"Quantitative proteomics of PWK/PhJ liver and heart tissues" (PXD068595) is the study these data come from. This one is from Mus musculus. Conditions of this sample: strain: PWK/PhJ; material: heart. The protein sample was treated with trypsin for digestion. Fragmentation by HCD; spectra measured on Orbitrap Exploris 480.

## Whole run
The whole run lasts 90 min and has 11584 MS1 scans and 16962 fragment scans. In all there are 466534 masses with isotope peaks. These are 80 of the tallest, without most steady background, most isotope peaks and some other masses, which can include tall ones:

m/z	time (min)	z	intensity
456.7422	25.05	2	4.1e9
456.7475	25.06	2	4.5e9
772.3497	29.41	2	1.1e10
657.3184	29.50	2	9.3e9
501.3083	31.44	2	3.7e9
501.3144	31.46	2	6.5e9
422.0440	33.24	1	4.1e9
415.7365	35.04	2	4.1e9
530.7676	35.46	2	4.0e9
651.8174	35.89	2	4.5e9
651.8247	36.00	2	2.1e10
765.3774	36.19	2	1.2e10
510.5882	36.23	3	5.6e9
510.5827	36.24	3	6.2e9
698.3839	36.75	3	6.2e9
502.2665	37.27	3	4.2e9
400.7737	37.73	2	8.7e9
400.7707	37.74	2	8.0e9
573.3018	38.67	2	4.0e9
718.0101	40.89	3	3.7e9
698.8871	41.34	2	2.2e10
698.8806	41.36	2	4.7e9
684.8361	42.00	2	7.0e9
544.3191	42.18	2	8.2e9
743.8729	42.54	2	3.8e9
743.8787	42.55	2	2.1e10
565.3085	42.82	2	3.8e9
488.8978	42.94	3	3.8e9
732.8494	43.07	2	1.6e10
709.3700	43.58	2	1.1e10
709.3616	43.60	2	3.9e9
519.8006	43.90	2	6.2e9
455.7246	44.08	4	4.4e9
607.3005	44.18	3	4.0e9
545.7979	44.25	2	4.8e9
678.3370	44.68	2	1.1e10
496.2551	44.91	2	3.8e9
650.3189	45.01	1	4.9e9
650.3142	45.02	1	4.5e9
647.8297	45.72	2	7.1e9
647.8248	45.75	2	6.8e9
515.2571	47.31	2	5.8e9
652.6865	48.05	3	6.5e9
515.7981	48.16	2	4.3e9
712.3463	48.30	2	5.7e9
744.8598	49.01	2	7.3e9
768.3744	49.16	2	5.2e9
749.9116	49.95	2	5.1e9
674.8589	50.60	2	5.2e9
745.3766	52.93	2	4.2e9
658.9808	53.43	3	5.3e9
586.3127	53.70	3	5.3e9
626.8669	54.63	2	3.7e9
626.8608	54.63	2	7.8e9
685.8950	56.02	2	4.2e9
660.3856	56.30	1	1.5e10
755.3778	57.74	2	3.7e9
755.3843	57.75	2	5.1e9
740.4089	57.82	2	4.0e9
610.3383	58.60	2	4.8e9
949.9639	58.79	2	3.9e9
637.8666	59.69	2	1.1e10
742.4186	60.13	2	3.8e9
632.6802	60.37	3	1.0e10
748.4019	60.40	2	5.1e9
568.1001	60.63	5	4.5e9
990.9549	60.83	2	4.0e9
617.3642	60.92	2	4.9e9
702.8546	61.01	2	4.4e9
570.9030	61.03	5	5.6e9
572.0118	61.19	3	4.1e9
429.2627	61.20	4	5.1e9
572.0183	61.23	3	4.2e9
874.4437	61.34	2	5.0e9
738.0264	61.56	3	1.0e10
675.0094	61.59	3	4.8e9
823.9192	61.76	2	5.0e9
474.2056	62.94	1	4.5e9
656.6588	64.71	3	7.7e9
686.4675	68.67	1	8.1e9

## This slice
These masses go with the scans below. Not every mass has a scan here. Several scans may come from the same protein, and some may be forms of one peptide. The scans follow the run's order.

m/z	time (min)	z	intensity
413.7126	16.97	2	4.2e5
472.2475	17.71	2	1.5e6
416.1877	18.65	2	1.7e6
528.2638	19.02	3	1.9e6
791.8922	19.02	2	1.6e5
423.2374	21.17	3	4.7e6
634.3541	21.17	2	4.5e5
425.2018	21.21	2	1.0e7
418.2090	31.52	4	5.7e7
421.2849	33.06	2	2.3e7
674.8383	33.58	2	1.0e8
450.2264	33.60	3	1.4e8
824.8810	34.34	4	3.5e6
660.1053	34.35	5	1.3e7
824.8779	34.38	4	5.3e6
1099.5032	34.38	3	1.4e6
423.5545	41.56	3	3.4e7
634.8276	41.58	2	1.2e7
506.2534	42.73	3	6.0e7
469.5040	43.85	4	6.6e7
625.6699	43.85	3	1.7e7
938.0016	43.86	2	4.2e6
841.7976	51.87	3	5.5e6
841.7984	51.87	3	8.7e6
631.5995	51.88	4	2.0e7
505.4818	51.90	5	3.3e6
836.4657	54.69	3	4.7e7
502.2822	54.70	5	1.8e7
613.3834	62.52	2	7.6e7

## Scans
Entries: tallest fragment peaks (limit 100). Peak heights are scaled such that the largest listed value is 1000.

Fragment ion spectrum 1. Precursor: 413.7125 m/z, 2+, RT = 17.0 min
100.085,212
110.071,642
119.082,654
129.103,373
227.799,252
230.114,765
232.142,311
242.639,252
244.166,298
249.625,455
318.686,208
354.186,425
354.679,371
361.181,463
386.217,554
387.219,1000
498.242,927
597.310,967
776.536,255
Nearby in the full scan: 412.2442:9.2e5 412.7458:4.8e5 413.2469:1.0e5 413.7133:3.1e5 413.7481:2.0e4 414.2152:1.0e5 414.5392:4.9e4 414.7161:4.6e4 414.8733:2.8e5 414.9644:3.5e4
Labelled peaks: 110.071 (immonium H) | 230.114 (b2) | 232.142 (y2) | 249.625 (y4(2+)) | 354.186 (y6-H2O(2+)) | 361.181 (y3) | 498.242 (y4) | 597.310 (y5)
Leading candidate: TQVHEGR, probability 99%
Protein: Basement membrane-specific heparan sulfate proteoglycan core protein (Hspg2, Q05793)

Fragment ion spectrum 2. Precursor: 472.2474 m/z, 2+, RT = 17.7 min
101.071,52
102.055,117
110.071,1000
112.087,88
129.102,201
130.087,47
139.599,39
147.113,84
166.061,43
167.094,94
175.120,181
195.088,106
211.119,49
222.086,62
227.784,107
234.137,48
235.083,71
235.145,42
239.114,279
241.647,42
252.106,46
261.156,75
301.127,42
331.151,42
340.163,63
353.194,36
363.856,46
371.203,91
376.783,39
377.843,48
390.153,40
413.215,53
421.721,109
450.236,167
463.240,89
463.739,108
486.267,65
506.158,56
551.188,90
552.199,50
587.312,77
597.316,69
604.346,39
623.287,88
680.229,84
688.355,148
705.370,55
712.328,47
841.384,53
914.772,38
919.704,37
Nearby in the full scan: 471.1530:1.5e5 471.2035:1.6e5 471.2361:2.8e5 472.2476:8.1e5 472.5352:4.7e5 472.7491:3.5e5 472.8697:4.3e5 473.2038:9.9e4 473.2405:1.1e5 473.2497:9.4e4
Labelled peaks: 110.071 (immonium H) | 112.087 (immonium R-NH3) | 175.120 (y1) | 211.119 (a2) | 239.114 (b2) | 340.163 (b3) | 353.194 (y5(2+)) | 413.215 (y6-NH3(2+)) | 421.721 (y6(2+)) | 463.240 (p-H2O(2+)) | 463.739 (p-NH3(2+)) | 587.312 (y4-NH3) | 604.346 (y4) | 688.355 (y5-NH3) | 705.370 (y5)
Leading candidate: THTLC[+57.0215]RR, probability 90%
Protein: Large ribosomal subunit protein eL37 (Rpl37, Q9D823)

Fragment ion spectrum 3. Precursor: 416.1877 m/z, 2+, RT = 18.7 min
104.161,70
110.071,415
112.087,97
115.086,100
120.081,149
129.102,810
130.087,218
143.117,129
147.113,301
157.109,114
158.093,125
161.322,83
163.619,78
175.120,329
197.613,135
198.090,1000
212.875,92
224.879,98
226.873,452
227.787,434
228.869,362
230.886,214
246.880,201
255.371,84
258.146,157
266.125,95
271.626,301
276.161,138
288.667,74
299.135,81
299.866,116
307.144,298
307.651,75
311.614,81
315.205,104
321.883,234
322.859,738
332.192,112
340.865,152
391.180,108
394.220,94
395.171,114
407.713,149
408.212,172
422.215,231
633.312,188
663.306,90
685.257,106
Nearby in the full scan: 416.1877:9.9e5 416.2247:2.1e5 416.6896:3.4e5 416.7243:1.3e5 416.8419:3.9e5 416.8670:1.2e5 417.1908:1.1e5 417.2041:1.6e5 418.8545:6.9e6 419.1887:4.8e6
Labelled peaks: no ion series assigned
Leading candidate: none found

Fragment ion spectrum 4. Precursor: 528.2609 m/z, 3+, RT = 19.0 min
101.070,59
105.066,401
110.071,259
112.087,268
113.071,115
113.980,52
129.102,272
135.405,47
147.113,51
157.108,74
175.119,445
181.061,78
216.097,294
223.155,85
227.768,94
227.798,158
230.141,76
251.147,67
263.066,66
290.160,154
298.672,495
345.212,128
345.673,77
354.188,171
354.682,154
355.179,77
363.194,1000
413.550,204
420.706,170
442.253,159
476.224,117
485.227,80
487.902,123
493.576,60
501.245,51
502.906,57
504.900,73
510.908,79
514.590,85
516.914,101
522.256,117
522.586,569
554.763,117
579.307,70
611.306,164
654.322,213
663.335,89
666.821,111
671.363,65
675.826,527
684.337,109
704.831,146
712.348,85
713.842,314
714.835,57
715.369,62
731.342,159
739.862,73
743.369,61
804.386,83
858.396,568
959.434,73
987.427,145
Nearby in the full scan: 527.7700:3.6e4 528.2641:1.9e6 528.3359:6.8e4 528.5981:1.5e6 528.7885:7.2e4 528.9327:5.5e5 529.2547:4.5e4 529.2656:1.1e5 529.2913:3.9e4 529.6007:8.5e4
Labelled peaks: 101.070 (immonium Q) | 110.071 (immonium H) | 112.087 (immonium R-NH3) | 157.108 (y1-H2O) | 175.119 (y1) | 216.097 (b2) | 230.141 (y3(2+)) | 290.160 (y4-NH3(2+)) | 298.672 (y4(2+)) | 354.188 (y5-H2O(2+)) | 354.682 (y5-NH3(2+)) | 363.194 (y5(2+)) | 413.550 (y9(3+)) | 420.706 (y6(2+)) | 442.253 (y3-NH3) | 476.224 (y7-H2O(2+)) | 485.227 (y7(2+)) | 522.256 (p-H2O(3+)) | 522.586 (p-NH3(3+)) | 554.763 (y8-NH3(2+)) | 579.307 (y4-NH3) | 611.306 (y9-NH3(2+)) | 675.826 (y10-NH3(2+)) | 684.337 (y10(2+)) | 704.831 (b11(2+)) | 715.369 (a6) | 739.862 (y11-NH3(2+)) | 743.369 (b6) | 858.396 (b7) | 959.434 (a8) | 987.427 (b8)
Leading candidate: SQELREDEHQRR, probability 99%
Protein: AFG1-like ATPase (Afg1l, Q3V384)

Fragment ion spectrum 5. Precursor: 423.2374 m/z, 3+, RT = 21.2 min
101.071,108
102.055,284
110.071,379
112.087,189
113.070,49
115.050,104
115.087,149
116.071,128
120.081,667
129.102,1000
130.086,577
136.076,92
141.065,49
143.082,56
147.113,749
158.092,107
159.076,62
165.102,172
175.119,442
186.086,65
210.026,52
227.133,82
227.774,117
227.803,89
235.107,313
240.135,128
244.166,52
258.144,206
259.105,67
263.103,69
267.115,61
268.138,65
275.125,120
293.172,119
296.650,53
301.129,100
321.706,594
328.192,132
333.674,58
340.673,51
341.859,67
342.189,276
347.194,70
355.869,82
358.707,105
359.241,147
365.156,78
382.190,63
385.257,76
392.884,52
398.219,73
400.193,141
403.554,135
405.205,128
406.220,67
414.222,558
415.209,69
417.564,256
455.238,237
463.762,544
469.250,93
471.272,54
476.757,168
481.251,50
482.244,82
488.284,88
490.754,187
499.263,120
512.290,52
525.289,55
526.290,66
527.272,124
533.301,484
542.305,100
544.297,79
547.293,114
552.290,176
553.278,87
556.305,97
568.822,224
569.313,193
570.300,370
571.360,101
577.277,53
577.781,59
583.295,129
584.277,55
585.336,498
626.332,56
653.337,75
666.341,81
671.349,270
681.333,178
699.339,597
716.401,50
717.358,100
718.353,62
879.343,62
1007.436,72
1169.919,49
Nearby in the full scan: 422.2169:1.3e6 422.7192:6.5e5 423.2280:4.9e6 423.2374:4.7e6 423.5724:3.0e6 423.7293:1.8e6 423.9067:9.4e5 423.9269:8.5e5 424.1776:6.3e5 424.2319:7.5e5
Labelled peaks: 101.071 (immonium Q) | 102.055 (immonium E) | 112.087 (immonium R-NH3) | 115.050 (b2) | 158.092 (a3) | 175.119 (y1) | 186.086 (b3) | 293.172 (y5(2+)) | 333.674 (b7-NH3(2+)) | 342.189 (b4) | 359.241 (y3) | 382.190 (b5-NH3) | 417.564 (p-NH3(3+)) | 455.238 (b9(2+)) | 463.762 (y8(2+)) | 482.244 (b10-NH3(2+)) | 488.284 (y4) | 490.754 (b10(2+)) | 527.272 (b6) | 533.301 (y9-NH3(2+)) | 547.293 (b11(2+)) | 568.822 (y10-NH3(2+)) | 585.336 (y5) | 666.341 (b7-NH3)
Leading candidate: GGARGQRPEAIR, probability 99%
Protein: EH domain-containing protein 2 (Ehd2, Q8BH64)

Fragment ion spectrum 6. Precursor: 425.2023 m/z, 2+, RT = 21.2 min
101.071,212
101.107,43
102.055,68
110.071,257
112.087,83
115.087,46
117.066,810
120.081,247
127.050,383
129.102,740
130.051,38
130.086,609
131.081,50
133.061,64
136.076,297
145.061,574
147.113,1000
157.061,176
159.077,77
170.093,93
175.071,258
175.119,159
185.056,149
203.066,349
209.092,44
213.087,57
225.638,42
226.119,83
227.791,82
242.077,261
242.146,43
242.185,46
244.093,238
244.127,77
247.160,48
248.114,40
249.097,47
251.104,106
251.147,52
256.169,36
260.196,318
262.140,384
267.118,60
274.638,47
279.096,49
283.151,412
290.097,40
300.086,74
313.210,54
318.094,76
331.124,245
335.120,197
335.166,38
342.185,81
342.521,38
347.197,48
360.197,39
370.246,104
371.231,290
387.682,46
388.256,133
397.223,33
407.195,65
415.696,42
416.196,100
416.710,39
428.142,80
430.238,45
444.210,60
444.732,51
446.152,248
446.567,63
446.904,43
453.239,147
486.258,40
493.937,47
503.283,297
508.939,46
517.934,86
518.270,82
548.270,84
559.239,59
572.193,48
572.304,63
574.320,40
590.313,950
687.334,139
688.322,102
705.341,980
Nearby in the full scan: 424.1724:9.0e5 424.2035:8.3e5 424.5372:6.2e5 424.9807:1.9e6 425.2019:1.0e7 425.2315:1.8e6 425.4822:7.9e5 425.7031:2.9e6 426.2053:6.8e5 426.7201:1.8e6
Labelled peaks: 101.071 (immonium Q) | 101.107 (immonium K) | 117.066 (a2) | 127.050 (b2-H2O) | 129.102 (y1-H2O) | 130.086 (y1-NH3) | 145.061 (b2) | 147.113 (y1) | 175.071 (int SD-CO) | 185.056 (int SD-H2O) | 203.066 (int SD) | 242.077 (b3-H2O) | 242.185 (y2-H2O) | 244.093 (int DQ) | 260.196 (y2) | 290.097 (int SDS) | 318.094 (int DSD) | 331.124 (int SDQ) | 370.246 (y3-H2O) | 371.231 (y3-NH3) | 387.682 (y7-H2O(2+)) | 388.256 (y3) | 416.196 (p-H2O(2+)) | 444.210 (int SDQL) | 446.152 (int DSDQ) | 486.258 (y4-NH3) | 503.283 (y4) | 572.193 (b6-H2O) | 572.304 (y5-H2O) | 590.313 (y5) | 687.334 (y6-H2O) | 688.322 (y6-NH3) | 705.341 (y6)
Leading candidate: GSDSDQLK, probability 99%
Protein: Electron transfer flavoprotein-ubiquinone oxidoreductase, mitochondrial (Etfdh, Q921G7)

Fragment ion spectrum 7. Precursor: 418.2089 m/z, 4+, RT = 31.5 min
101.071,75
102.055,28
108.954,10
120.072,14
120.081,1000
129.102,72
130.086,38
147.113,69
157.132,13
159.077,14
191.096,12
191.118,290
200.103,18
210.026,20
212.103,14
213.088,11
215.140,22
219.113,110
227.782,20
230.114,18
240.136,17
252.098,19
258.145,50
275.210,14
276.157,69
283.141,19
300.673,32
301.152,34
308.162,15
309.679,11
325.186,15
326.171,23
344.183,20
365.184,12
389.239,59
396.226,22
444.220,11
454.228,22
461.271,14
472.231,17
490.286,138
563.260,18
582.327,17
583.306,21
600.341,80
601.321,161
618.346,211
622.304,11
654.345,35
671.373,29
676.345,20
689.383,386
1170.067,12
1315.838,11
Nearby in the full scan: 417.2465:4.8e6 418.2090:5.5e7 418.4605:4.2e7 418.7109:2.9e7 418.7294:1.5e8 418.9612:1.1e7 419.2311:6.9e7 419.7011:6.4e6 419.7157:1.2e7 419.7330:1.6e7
Labelled peaks: no ion series assigned
Leading candidate: not identified

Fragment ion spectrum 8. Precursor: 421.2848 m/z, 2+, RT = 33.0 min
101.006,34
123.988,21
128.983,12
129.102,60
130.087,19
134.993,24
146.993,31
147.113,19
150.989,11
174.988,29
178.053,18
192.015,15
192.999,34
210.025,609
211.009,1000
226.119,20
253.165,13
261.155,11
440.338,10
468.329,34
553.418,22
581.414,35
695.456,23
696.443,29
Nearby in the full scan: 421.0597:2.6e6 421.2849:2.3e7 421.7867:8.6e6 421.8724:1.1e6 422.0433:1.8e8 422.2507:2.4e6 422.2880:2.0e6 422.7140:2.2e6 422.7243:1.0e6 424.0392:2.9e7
Labelled peaks: 129.102 (y1-H2O) | 130.087 (y1-NH3) | 147.113 (y1) | 253.165 (b2-NH3) | 261.155 (y2) | 468.329 (b4) | 553.418 (a5) | 581.414 (b5) | 695.456 (b6)
Leading candidate: IRVVLNK, probability 90%
Protein: EH domain-containing protein 2 (Ehd2, Q8BH64) (or a close relative)

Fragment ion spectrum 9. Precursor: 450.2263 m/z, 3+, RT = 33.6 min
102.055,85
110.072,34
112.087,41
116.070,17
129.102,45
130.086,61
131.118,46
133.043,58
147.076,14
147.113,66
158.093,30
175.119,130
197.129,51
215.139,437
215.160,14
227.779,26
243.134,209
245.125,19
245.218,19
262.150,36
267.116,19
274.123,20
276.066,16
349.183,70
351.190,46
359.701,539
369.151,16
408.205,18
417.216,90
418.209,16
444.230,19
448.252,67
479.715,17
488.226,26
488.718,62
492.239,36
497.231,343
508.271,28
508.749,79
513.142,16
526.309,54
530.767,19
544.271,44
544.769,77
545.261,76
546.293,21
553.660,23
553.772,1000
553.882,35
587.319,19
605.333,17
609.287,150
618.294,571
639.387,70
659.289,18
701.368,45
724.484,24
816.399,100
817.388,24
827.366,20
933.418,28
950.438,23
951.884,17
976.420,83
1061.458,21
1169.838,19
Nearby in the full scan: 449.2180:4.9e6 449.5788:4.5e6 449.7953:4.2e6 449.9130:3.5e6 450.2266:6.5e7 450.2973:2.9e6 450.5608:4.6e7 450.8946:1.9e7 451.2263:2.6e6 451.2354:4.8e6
Labelled peaks: 102.055 (immonium E) | 112.087 (immonium R-NH3) | 133.043 (immonium C(cam)) | 158.093 (y1-NH3) | 175.119 (y1) | 215.139 (a2) | 243.134 (b2) | 245.125 (y2-NH3) | 262.150 (y2) | 274.123 (int LC[+57.0215]) | 276.066 (int C[+57.0215]D) | 349.183 (y3) | 351.190 (y6-NH3(2+)) | 359.701 (y6(2+)) | 408.205 (y7-H2O(2+)) | 417.216 (y7(2+)) | 448.252 (y4) | 488.226 (y8-H2O(2+)) | 488.718 (y8-NH3(2+)) | 492.239 (b8-NH3(2+)) | 497.231 (y8(2+)) | 544.769 (y9-H2O(2+)) | 545.261 (y9-NH3(2+)) | 553.772 (y9(2+)) | 609.287 (y10-H2O(2+)) | 618.294 (y10(2+)) | 701.368 (y6-NH3) | 816.399 (y7-NH3) | 976.420 (y8-NH3)
Leading candidate: LELC[+57.0215]DNRVSSR, probability 99%
Protein: Cytochrome b-c1 complex subunit 6, mitochondrial (Uqcrh, P99028)

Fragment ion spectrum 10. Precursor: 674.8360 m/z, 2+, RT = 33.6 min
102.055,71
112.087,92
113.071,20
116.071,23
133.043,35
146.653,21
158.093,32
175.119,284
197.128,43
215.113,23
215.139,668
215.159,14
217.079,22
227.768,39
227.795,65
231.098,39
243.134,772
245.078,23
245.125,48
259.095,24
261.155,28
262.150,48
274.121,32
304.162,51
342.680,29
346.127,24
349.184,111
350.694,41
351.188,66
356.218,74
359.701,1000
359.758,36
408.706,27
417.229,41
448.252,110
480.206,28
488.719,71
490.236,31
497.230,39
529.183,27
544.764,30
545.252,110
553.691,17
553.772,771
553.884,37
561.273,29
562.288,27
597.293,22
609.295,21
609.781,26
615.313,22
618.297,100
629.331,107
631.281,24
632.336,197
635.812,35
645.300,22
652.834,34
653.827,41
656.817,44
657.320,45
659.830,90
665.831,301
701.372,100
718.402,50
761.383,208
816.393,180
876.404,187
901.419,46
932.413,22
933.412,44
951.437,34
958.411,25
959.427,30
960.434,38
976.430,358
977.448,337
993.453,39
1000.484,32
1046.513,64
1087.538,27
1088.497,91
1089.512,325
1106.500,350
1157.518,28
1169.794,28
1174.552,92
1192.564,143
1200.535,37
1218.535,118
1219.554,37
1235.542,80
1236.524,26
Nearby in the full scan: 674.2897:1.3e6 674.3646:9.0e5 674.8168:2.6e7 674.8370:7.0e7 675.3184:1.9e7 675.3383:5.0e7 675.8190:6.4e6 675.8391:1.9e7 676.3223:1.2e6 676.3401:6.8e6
Same neutral mass as scan 9, in a different charge state and at about the same time. Recurring here: scan 9's y1, y2, y3, y4, y6(2+), y8(2+), y9(2+) and y10(2+).
Labelled peaks: 102.055 (immonium E) | 112.087 (immonium R-NH3) | 133.043 (immonium C(cam)) | 158.093 (y1-NH3) | 175.119 (y1) | 215.139 (a2) | 243.134 (b2) | 245.125 (y2-NH3) | 262.150 (y2) | 274.121 (int LC[+57.0215]) | 349.184 (y3) | 350.694 (y6-H2O(2+)) | 351.188 (y6-NH3(2+)) | 356.218 (b3) | 359.701 (y6(2+)) | 408.706 (y7-NH3(2+)) | 448.252 (y4) | 488.719 (y8-NH3(2+)) | 497.230 (y8(2+)) | 544.764 (y9-H2O(2+)) | 553.772 (y9(2+)) | 609.781 (y10-NH3(2+)) | 618.297 (y10(2+)) | 631.281 (b5) | 665.831 (p-H2O(2+)) | 701.372 (y6-NH3) | 718.402 (y6) | 816.393 (y7-NH3) | 901.419 (b7) | 976.430 (y8-NH3) | 993.453 (y8) | 1000.484 (b8) | 1089.512 (y9-NH3) | 1157.518 (b10-NH3) | 1174.552 (b10)
Leading candidate: LELC[+57.0215]DNRVSSR, probability 99%
Protein: Cytochrome b-c1 complex subunit 6, mitochondrial (Uqcrh, P99028)

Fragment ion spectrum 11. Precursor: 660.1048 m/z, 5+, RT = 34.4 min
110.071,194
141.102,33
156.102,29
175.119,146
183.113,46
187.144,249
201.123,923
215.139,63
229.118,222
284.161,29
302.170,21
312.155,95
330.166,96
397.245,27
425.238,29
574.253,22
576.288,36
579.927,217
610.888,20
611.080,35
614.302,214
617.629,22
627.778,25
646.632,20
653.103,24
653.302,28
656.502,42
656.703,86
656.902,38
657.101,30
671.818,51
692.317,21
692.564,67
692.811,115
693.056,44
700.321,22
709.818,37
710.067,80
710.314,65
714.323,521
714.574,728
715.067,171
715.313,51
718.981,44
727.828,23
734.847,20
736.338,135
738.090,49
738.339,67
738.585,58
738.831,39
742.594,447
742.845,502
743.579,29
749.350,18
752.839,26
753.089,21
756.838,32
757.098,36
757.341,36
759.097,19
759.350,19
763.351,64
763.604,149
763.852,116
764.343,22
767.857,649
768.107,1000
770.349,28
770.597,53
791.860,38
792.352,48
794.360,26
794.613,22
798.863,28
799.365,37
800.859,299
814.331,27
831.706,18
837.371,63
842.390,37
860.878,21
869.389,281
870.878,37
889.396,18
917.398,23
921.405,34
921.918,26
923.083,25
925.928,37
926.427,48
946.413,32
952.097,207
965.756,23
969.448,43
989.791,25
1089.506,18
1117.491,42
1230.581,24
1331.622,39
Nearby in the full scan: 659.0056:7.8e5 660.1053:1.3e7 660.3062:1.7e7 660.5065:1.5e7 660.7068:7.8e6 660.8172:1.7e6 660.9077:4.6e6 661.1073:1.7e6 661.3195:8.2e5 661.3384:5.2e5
Labelled peaks: 110.071 (immonium H) | 175.119 (y1) | 201.123 (a2) | 229.118 (b2) | 302.170 (a3) | 312.155 (b3-H2O) | 330.166 (b3) | 425.238 (b4-H2O) | 576.288 (y4) | 579.927 (y13(3+)) | 614.302 (y9(2+)) | 646.632 (y15(3+)) | 656.502 (p-H2O(5+)) | 656.703 (p-NH3(5+)) | 656.902 (p-NH3(5+)+i) | 657.101 (p-NH3(5+)+2i) | 671.818 (y10(2+)) | 715.313 (b13-NH3(2+)) | 718.981 (y17(3+)) | 727.828 (y11-NH3(2+)) | 736.338 (y11(2+)) | 791.860 (y12-H2O(2+)) | 792.352 (y12-NH3(2+)) | 800.859 (y12(2+)) | 837.371 (y20(3+)) | 842.390 (y6) | 860.878 (y13-NH3(2+)) | 869.389 (y13(2+)) | 889.396 (y21(3+)) | 923.083 (y22(3+)) | 925.928 (y14(2+)) | 926.427 (y14(2+)+i) | 952.097 (y23(3+)) | 969.448 (y15(2+)) | 989.791 (y24(3+))
Leading candidate: DLTLSTRPEEGC[+57.0215]SLHEEDTQRHETYHR, probability 99%
Protein: Telethonin (Tcap, O70548)

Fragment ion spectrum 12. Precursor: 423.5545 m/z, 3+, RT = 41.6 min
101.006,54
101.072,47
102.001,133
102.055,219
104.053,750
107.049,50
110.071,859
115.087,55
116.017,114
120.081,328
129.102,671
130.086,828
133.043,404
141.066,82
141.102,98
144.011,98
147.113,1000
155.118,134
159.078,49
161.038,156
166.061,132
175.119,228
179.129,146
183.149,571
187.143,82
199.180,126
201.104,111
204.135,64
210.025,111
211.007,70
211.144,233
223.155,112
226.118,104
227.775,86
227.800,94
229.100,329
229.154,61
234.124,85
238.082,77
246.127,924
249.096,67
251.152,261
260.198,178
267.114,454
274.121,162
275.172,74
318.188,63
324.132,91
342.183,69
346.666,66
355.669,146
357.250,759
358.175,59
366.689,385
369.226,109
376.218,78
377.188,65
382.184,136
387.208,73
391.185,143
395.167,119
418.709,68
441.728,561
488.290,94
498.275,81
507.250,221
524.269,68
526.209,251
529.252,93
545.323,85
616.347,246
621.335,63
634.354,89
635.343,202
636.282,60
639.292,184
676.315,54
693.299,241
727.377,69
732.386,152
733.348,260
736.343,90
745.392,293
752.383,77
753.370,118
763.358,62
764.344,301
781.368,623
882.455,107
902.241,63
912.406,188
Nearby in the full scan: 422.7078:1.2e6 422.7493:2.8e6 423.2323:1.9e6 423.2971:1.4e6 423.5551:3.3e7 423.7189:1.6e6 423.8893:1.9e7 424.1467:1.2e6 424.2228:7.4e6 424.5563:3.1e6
Labelled peaks: 102.055 (immonium E) | 104.053 (immonium M) | 110.071 (immonium H) | 129.102 (y1-H2O) | 130.086 (y1-NH3) | 133.043 (a1) | 147.113 (y1) | 179.129 (y3(2+)) | 183.149 (int PI-CO) | 201.104 (int MP-CO) | 211.144 (int PI) | 223.155 (int IH-CO) | 229.100 (int MP) | 246.127 (a2) | 251.152 (int IH) | 260.198 (y2) | 274.121 (b2) | 324.132 (int HEG) | 342.183 (int MPI) | 346.666 (b6-H2O(2+)) | 355.669 (b6(2+)) | 357.250 (y3) | 382.184 (b7-H2O(2+)) | 387.208 (b3) | 391.185 (b7(2+)) | 395.167 (int HEGA) | 441.728 (y8(2+)) | 488.290 (y4) | 498.275 (y9(2+)) | 524.269 (b4) | 616.347 (y6) | 727.377 (y7-H2O) | 745.392 (y7) | 753.370 (a7) | 763.358 (b7-H2O) | 781.368 (b7) | 882.455 (y8) | 912.406 (b8)
Leading candidate: C[+57.0215]LIHEGAMPIK, probability 99%
Protein: Basement membrane-specific heparan sulfate proteoglycan core protein (Hspg2, Q05793)

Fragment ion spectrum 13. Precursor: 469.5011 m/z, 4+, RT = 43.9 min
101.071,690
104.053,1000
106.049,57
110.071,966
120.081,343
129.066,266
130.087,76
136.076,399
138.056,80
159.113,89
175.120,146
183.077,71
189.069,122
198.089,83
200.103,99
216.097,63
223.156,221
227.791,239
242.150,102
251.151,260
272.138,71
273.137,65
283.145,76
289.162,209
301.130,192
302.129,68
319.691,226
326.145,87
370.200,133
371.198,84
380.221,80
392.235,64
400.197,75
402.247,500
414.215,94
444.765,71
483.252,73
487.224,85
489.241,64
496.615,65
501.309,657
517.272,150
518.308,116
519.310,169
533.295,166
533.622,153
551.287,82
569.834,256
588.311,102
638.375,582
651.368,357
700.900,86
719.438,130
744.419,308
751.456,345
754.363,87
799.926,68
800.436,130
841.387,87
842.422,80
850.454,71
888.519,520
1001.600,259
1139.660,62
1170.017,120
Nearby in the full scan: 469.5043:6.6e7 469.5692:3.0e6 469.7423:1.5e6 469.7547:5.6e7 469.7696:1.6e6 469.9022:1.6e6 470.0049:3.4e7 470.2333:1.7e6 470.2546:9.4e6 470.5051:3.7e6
Labelled peaks: 101.071 (immonium Q) | 104.053 (immonium M) | 110.071 (immonium H) | 129.066 (int GA) | 136.076 (immonium Y) | 175.120 (y1) | 189.069 (b2) | 198.089 (int QS-H2O) | 200.103 (int AQ) | 216.097 (int QS) | 223.156 (int HL-CO) | 251.151 (int HL) | 272.138 (y3-NH3) | 273.137 (int YH-CO) | 289.162 (y3) | 301.130 (int YH) | 319.691 (y6(2+)) | 380.221 (y10(3+)) | 400.197 (int VYH) | 402.247 (y4) | 414.215 (int YHL) | 444.765 (y8(2+)) | 496.615 (y13(3+)) | 501.309 (y5) | 569.834 (y10(2+)) | 638.375 (y6) | 651.368 (y11(2+)) | 700.900 (y12(2+)) | 744.419 (y13(2+)) | 751.456 (y7) | 799.926 (y14-NH3(2+)) | 842.422 (b16-NH3(2+)) | 888.519 (y8) | 1001.600 (y9)
Leading candidate: MGAQSVYHLHIHVLGGR, probability 99%
Protein: Adenosine 5'-monophosphoramidase HINT2 (Hint2, Q9D0S9)

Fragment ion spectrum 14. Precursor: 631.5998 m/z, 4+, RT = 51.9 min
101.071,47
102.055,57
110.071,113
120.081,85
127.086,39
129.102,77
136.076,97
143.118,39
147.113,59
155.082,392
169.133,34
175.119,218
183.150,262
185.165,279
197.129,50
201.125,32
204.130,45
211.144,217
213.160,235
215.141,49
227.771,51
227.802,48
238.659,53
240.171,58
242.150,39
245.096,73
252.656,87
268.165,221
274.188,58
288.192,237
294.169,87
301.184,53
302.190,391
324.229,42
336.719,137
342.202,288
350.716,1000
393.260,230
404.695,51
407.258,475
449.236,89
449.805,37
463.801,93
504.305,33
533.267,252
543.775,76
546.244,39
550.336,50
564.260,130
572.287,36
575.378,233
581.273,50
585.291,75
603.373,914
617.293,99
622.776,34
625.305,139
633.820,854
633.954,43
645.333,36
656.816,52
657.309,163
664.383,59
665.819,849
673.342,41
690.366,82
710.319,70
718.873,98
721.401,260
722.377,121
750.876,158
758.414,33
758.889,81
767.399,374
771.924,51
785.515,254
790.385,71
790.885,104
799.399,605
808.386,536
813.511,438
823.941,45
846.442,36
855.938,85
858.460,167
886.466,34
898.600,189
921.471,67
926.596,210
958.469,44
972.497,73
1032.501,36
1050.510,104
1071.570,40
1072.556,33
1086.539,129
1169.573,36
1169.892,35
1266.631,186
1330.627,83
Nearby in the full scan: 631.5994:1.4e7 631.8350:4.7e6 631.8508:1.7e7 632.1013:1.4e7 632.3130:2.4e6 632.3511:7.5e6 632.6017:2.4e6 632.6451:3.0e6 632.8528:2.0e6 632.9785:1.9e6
Labelled peaks: 110.071 (immonium H) | 127.086 (int PG-CO) | 136.076 (immonium Y) | 155.082 (int PG) | 169.133 (int PV-CO) | 175.119 (y1) | 183.150 (int IP-CO) | 185.165 (int IV-CO) | 197.129 (int PV) | 204.130 (b3(2+)) | 211.144 (int IP) | 213.160 (int IV) | 245.096 (int PM[+15.9949]) | 252.656 (b4(2+)) | 268.165 (int LPG) | 274.188 (y2) | 294.169 (b2) | 302.190 (b5(2+)) | 324.229 (int PIL) | 342.202 (b6-NH3(2+)) | 350.716 (b6(2+)) | 463.801 (b8(2+)) | 504.305 (b4) | 533.267 (y14(3+)) | 543.775 (y9(2+)) | 550.336 (y4) | 575.378 (a5) | 585.291 (y10-CH4SO(2+)) | 603.373 (b5) | 617.293 (y10(2+)) | 633.820 (y11-CH4SO(2+)) | 657.309 (y11-NH3(2+)) | 664.383 (y5) | 665.819 (y11(2+)) | 718.873 (y13-CH4SO(2+)) | 721.401 (y6) | 750.876 (y13(2+)) | 767.399 (y14-CH4SO(2+)) | 785.515 (a7) | 790.885 (y14-NH3(2+)) | 799.399 (y14(2+)) | 813.511 (b7) | 823.941 (y15-CH4SO(2+)) | 855.938 (y15(2+)) | 858.460 (y7) | 898.600 (a8) | 926.596 (b8) | 972.497 (y8) | 1086.539 (y9) | 1266.631 (y11-CH4SO) | 1330.627 (y11)
Leading candidate: HRIPVPILPGLPM[+15.9949]NNHGNYIVR, probability 99%
Protein: Electron transfer flavoprotein-ubiquinone oxidoreductase, mitochondrial (Etfdh, Q921G7)

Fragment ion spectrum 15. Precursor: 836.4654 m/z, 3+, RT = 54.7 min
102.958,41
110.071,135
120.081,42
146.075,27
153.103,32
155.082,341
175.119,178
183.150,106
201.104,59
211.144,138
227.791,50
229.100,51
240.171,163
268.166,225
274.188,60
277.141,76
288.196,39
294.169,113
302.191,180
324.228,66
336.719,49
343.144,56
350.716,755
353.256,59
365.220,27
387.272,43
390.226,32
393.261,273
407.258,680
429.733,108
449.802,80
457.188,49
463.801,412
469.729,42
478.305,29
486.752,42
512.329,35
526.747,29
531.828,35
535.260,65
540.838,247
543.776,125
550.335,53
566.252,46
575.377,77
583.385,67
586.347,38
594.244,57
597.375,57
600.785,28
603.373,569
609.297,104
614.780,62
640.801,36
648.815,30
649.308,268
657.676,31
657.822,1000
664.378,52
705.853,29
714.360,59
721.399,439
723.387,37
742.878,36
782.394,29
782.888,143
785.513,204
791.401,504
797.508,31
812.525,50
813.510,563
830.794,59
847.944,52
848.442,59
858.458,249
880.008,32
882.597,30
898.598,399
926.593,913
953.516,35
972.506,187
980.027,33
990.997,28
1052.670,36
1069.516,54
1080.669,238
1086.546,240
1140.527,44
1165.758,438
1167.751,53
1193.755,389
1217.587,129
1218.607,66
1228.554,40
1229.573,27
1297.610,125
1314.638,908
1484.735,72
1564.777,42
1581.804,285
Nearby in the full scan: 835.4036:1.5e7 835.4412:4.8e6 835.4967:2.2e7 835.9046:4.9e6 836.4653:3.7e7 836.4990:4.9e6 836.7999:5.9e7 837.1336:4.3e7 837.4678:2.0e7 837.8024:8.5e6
Compared with scan 14, this peptide measures about 16.00 Da lighter. Recurring here: scan 14's y2, y4, y5, y6, y7, y8, y9 and y9(2+). Moved by the same mass, divided by the ion's charge: that scan's y10(2+) to 609.297, y11 to 1314.638, y11(2+) to 657.822, y13(2+) to 742.878, y14(2+) to 791.401.
Labelled peaks: 110.071 (immonium H) | 155.082 (int PG) | 175.119 (y1) | 183.150 (int IP-CO) | 201.104 (int PM-CO) | 211.144 (int IP) | 229.100 (int PM) | 268.166 (int LPG) | 274.188 (y2) | 277.141 (b2-NH3) | 294.169 (b2) | 302.191 (b5(2+)) | 324.228 (int PIL) | 343.144 (int PMN) | 350.716 (b6(2+)) | 365.220 (int PGLP) | 387.272 (y3) | 390.226 (b3-NH3) | 429.733 (y7(2+)) | 457.188 (int PMNN) | 463.801 (b8(2+)) | 478.305 (int PILPG) | 486.752 (y8(2+)) | 512.329 (b9(2+)) | 531.828 (b10-H2O(2+)) | 535.260 (y9-NH3(2+)) | 540.838 (b10(2+)) | 543.776 (y9(2+)) | 550.335 (y4) | 575.377 (a5) | 586.347 (b5-NH3) | 594.244 (int PMNNH) | 597.375 (b11(2+)) | 600.785 (y10-NH3(2+)) | 603.373 (b5) | 609.297 (y10(2+)) | 649.308 (y11-NH3(2+)) | 657.822 (y11(2+)) | 664.378 (y5) | 705.853 (y12-NH3(2+)) | 714.360 (y12(2+)) | 721.399 (y6) | 742.878 (y13(2+)) | 782.888 (y14-NH3(2+)) | 785.513 (a7) | 791.401 (y14(2+)) | 813.510 (b7) | 830.794 (p-NH3(3+)) | 847.944 (y15(2+)) | 848.442 (y15(2+)+i) | 858.458 (y7) | 898.598 (a8) | 926.593 (b8) | 972.506 (y8) | 1052.670 (a10) | 1069.516 (y9-NH3) | 1080.669 (b10) | 1086.546 (y9) | 1165.758 (a11) | 1193.755 (b11) | 1217.587 (y10) | 1297.610 (y11-NH3) | 1314.638 (y11) | 1484.735 (y13) | 1564.777 (y14-NH3) | 1581.804 (y14)
Leading candidate: HRIPVPILPGLPMNNHGNYIVR, probability 99%
Protein: Electron transfer flavoprotein-ubiquinone oxidoreductase, mitochondrial (Etfdh, Q921G7)

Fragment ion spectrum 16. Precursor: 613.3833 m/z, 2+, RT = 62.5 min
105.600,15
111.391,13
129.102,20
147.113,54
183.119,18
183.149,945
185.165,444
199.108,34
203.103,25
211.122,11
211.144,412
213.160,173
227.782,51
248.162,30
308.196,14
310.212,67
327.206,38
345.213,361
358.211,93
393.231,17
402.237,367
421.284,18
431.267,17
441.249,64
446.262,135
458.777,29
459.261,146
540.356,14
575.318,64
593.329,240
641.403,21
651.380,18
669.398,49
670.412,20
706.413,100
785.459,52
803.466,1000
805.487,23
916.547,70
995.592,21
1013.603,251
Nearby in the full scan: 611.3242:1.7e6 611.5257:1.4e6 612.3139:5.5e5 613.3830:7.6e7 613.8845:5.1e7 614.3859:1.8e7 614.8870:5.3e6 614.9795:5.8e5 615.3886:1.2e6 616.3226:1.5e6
Labelled peaks: 129.102 (y1-H2O) | 147.113 (y1) | 183.149 (int LP-CO) | 185.165 (a2) | 199.108 (int TP) | 211.144 (int LP) | 213.160 (b2) | 248.162 (y2) | 308.196 (int PLP) | 310.212 (b3) | 327.206 (y3-H2O) | 345.213 (y3) | 358.211 (int PIF) | 393.231 (y7-H2O(2+)) | 402.237 (y7(2+)) | 421.284 (int LPLP) | 446.262 (y4) | 458.777 (y8(2+)) | 459.261 (int PIFT) | 575.318 (y5-H2O) | 593.329 (y5) | 669.398 (int PLPIFT) | 706.413 (y6) | 785.459 (y7-H2O) | 803.466 (y7) | 916.547 (y8) | 995.592 (y9-H2O) | 1013.603 (y9)
Leading candidate: VLPLPIFTPTK, probability 99%
Protein: Telethonin (Tcap, O70548)

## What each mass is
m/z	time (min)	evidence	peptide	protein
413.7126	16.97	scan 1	TQVHEGR	Hspg2
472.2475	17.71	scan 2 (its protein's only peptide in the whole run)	THTLC[+57.0215]RR	Rpl37 (rests on one peptide)
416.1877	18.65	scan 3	no label	-
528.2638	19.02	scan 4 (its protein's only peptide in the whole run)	SQELREDEHQRR	Afg1l (rests on one peptide)
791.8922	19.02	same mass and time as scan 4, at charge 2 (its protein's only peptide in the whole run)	SQELREDEHQRR	Afg1l (rests on one peptide)
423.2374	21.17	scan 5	GGARGQRPEAIR	Ehd2
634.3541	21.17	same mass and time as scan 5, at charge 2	GGARGQRPEAIR	Ehd2
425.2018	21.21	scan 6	GSDSDQLK	Etfdh
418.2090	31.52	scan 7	no label	-
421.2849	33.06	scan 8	IRVVLNK	Ehd2 (or a close relative)
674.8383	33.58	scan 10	LELC[+57.0215]DNRVSSR	Uqcrh
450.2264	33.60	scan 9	LELC[+57.0215]DNRVSSR	Uqcrh
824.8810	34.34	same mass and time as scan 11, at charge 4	DLTLSTRPEEGC[+57.0215]SLHEEDTQRHETYHR	Tcap
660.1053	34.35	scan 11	DLTLSTRPEEGC[+57.0215]SLHEEDTQRHETYHR	Tcap
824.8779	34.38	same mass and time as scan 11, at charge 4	DLTLSTRPEEGC[+57.0215]SLHEEDTQRHETYHR	Tcap
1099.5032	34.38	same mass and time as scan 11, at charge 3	DLTLSTRPEEGC[+57.0215]SLHEEDTQRHETYHR	Tcap
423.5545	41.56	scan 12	C[+57.0215]LIHEGAMPIK	Hspg2
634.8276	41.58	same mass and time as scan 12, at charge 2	C[+57.0215]LIHEGAMPIK	Hspg2
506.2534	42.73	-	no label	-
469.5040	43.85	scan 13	MGAQSVYHLHIHVLGGR	Hint2
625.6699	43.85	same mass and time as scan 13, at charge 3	MGAQSVYHLHIHVLGGR	Hint2
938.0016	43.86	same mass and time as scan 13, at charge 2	MGAQSVYHLHIHVLGGR	Hint2
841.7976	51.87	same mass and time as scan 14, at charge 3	HRIPVPILPGLPM[+15.9949]NNHGNYIVR	Etfdh
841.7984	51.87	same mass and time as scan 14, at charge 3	HRIPVPILPGLPM[+15.9949]NNHGNYIVR	Etfdh
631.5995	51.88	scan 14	HRIPVPILPGLPM[+15.9949]NNHGNYIVR	Etfdh
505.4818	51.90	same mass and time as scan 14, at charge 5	HRIPVPILPGLPM[+15.9949]NNHGNYIVR	Etfdh
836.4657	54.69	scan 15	HRIPVPILPGLPMNNHGNYIVR	Etfdh
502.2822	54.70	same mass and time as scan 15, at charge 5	HRIPVPILPGLPMNNHGNYIVR	Etfdh
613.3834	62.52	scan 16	VLPLPIFTPTK	Tcap

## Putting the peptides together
- Scans 1 and 12: 2 peptides of Basement membrane-specific heparan sulfate proteoglycan core protein (Hspg2, Q05793). These scans cover residues 1964-1970 and 2365-2375 of its 3707 residues.
- Scans 5 and 8: 2 peptides of EH domain-containing protein 2 (Ehd2, Q8BH64). These scans cover residues 8-19 and 214-220 of its 543 residues. 1 of the peptides could also come from a close relative.
- Scans 6, 14 and 15: 2 peptides of Electron transfer flavoprotein-ubiquinone oxidoreductase, mitochondrial (Etfdh, Q921G7). These scans cover residues 153-174 and 489-496 of its 616 residues.
- Scans 11 and 16: 2 peptides of Telethonin (Tcap, O70548). These scans cover residues 27-53 and 88-98 of its 167 residues.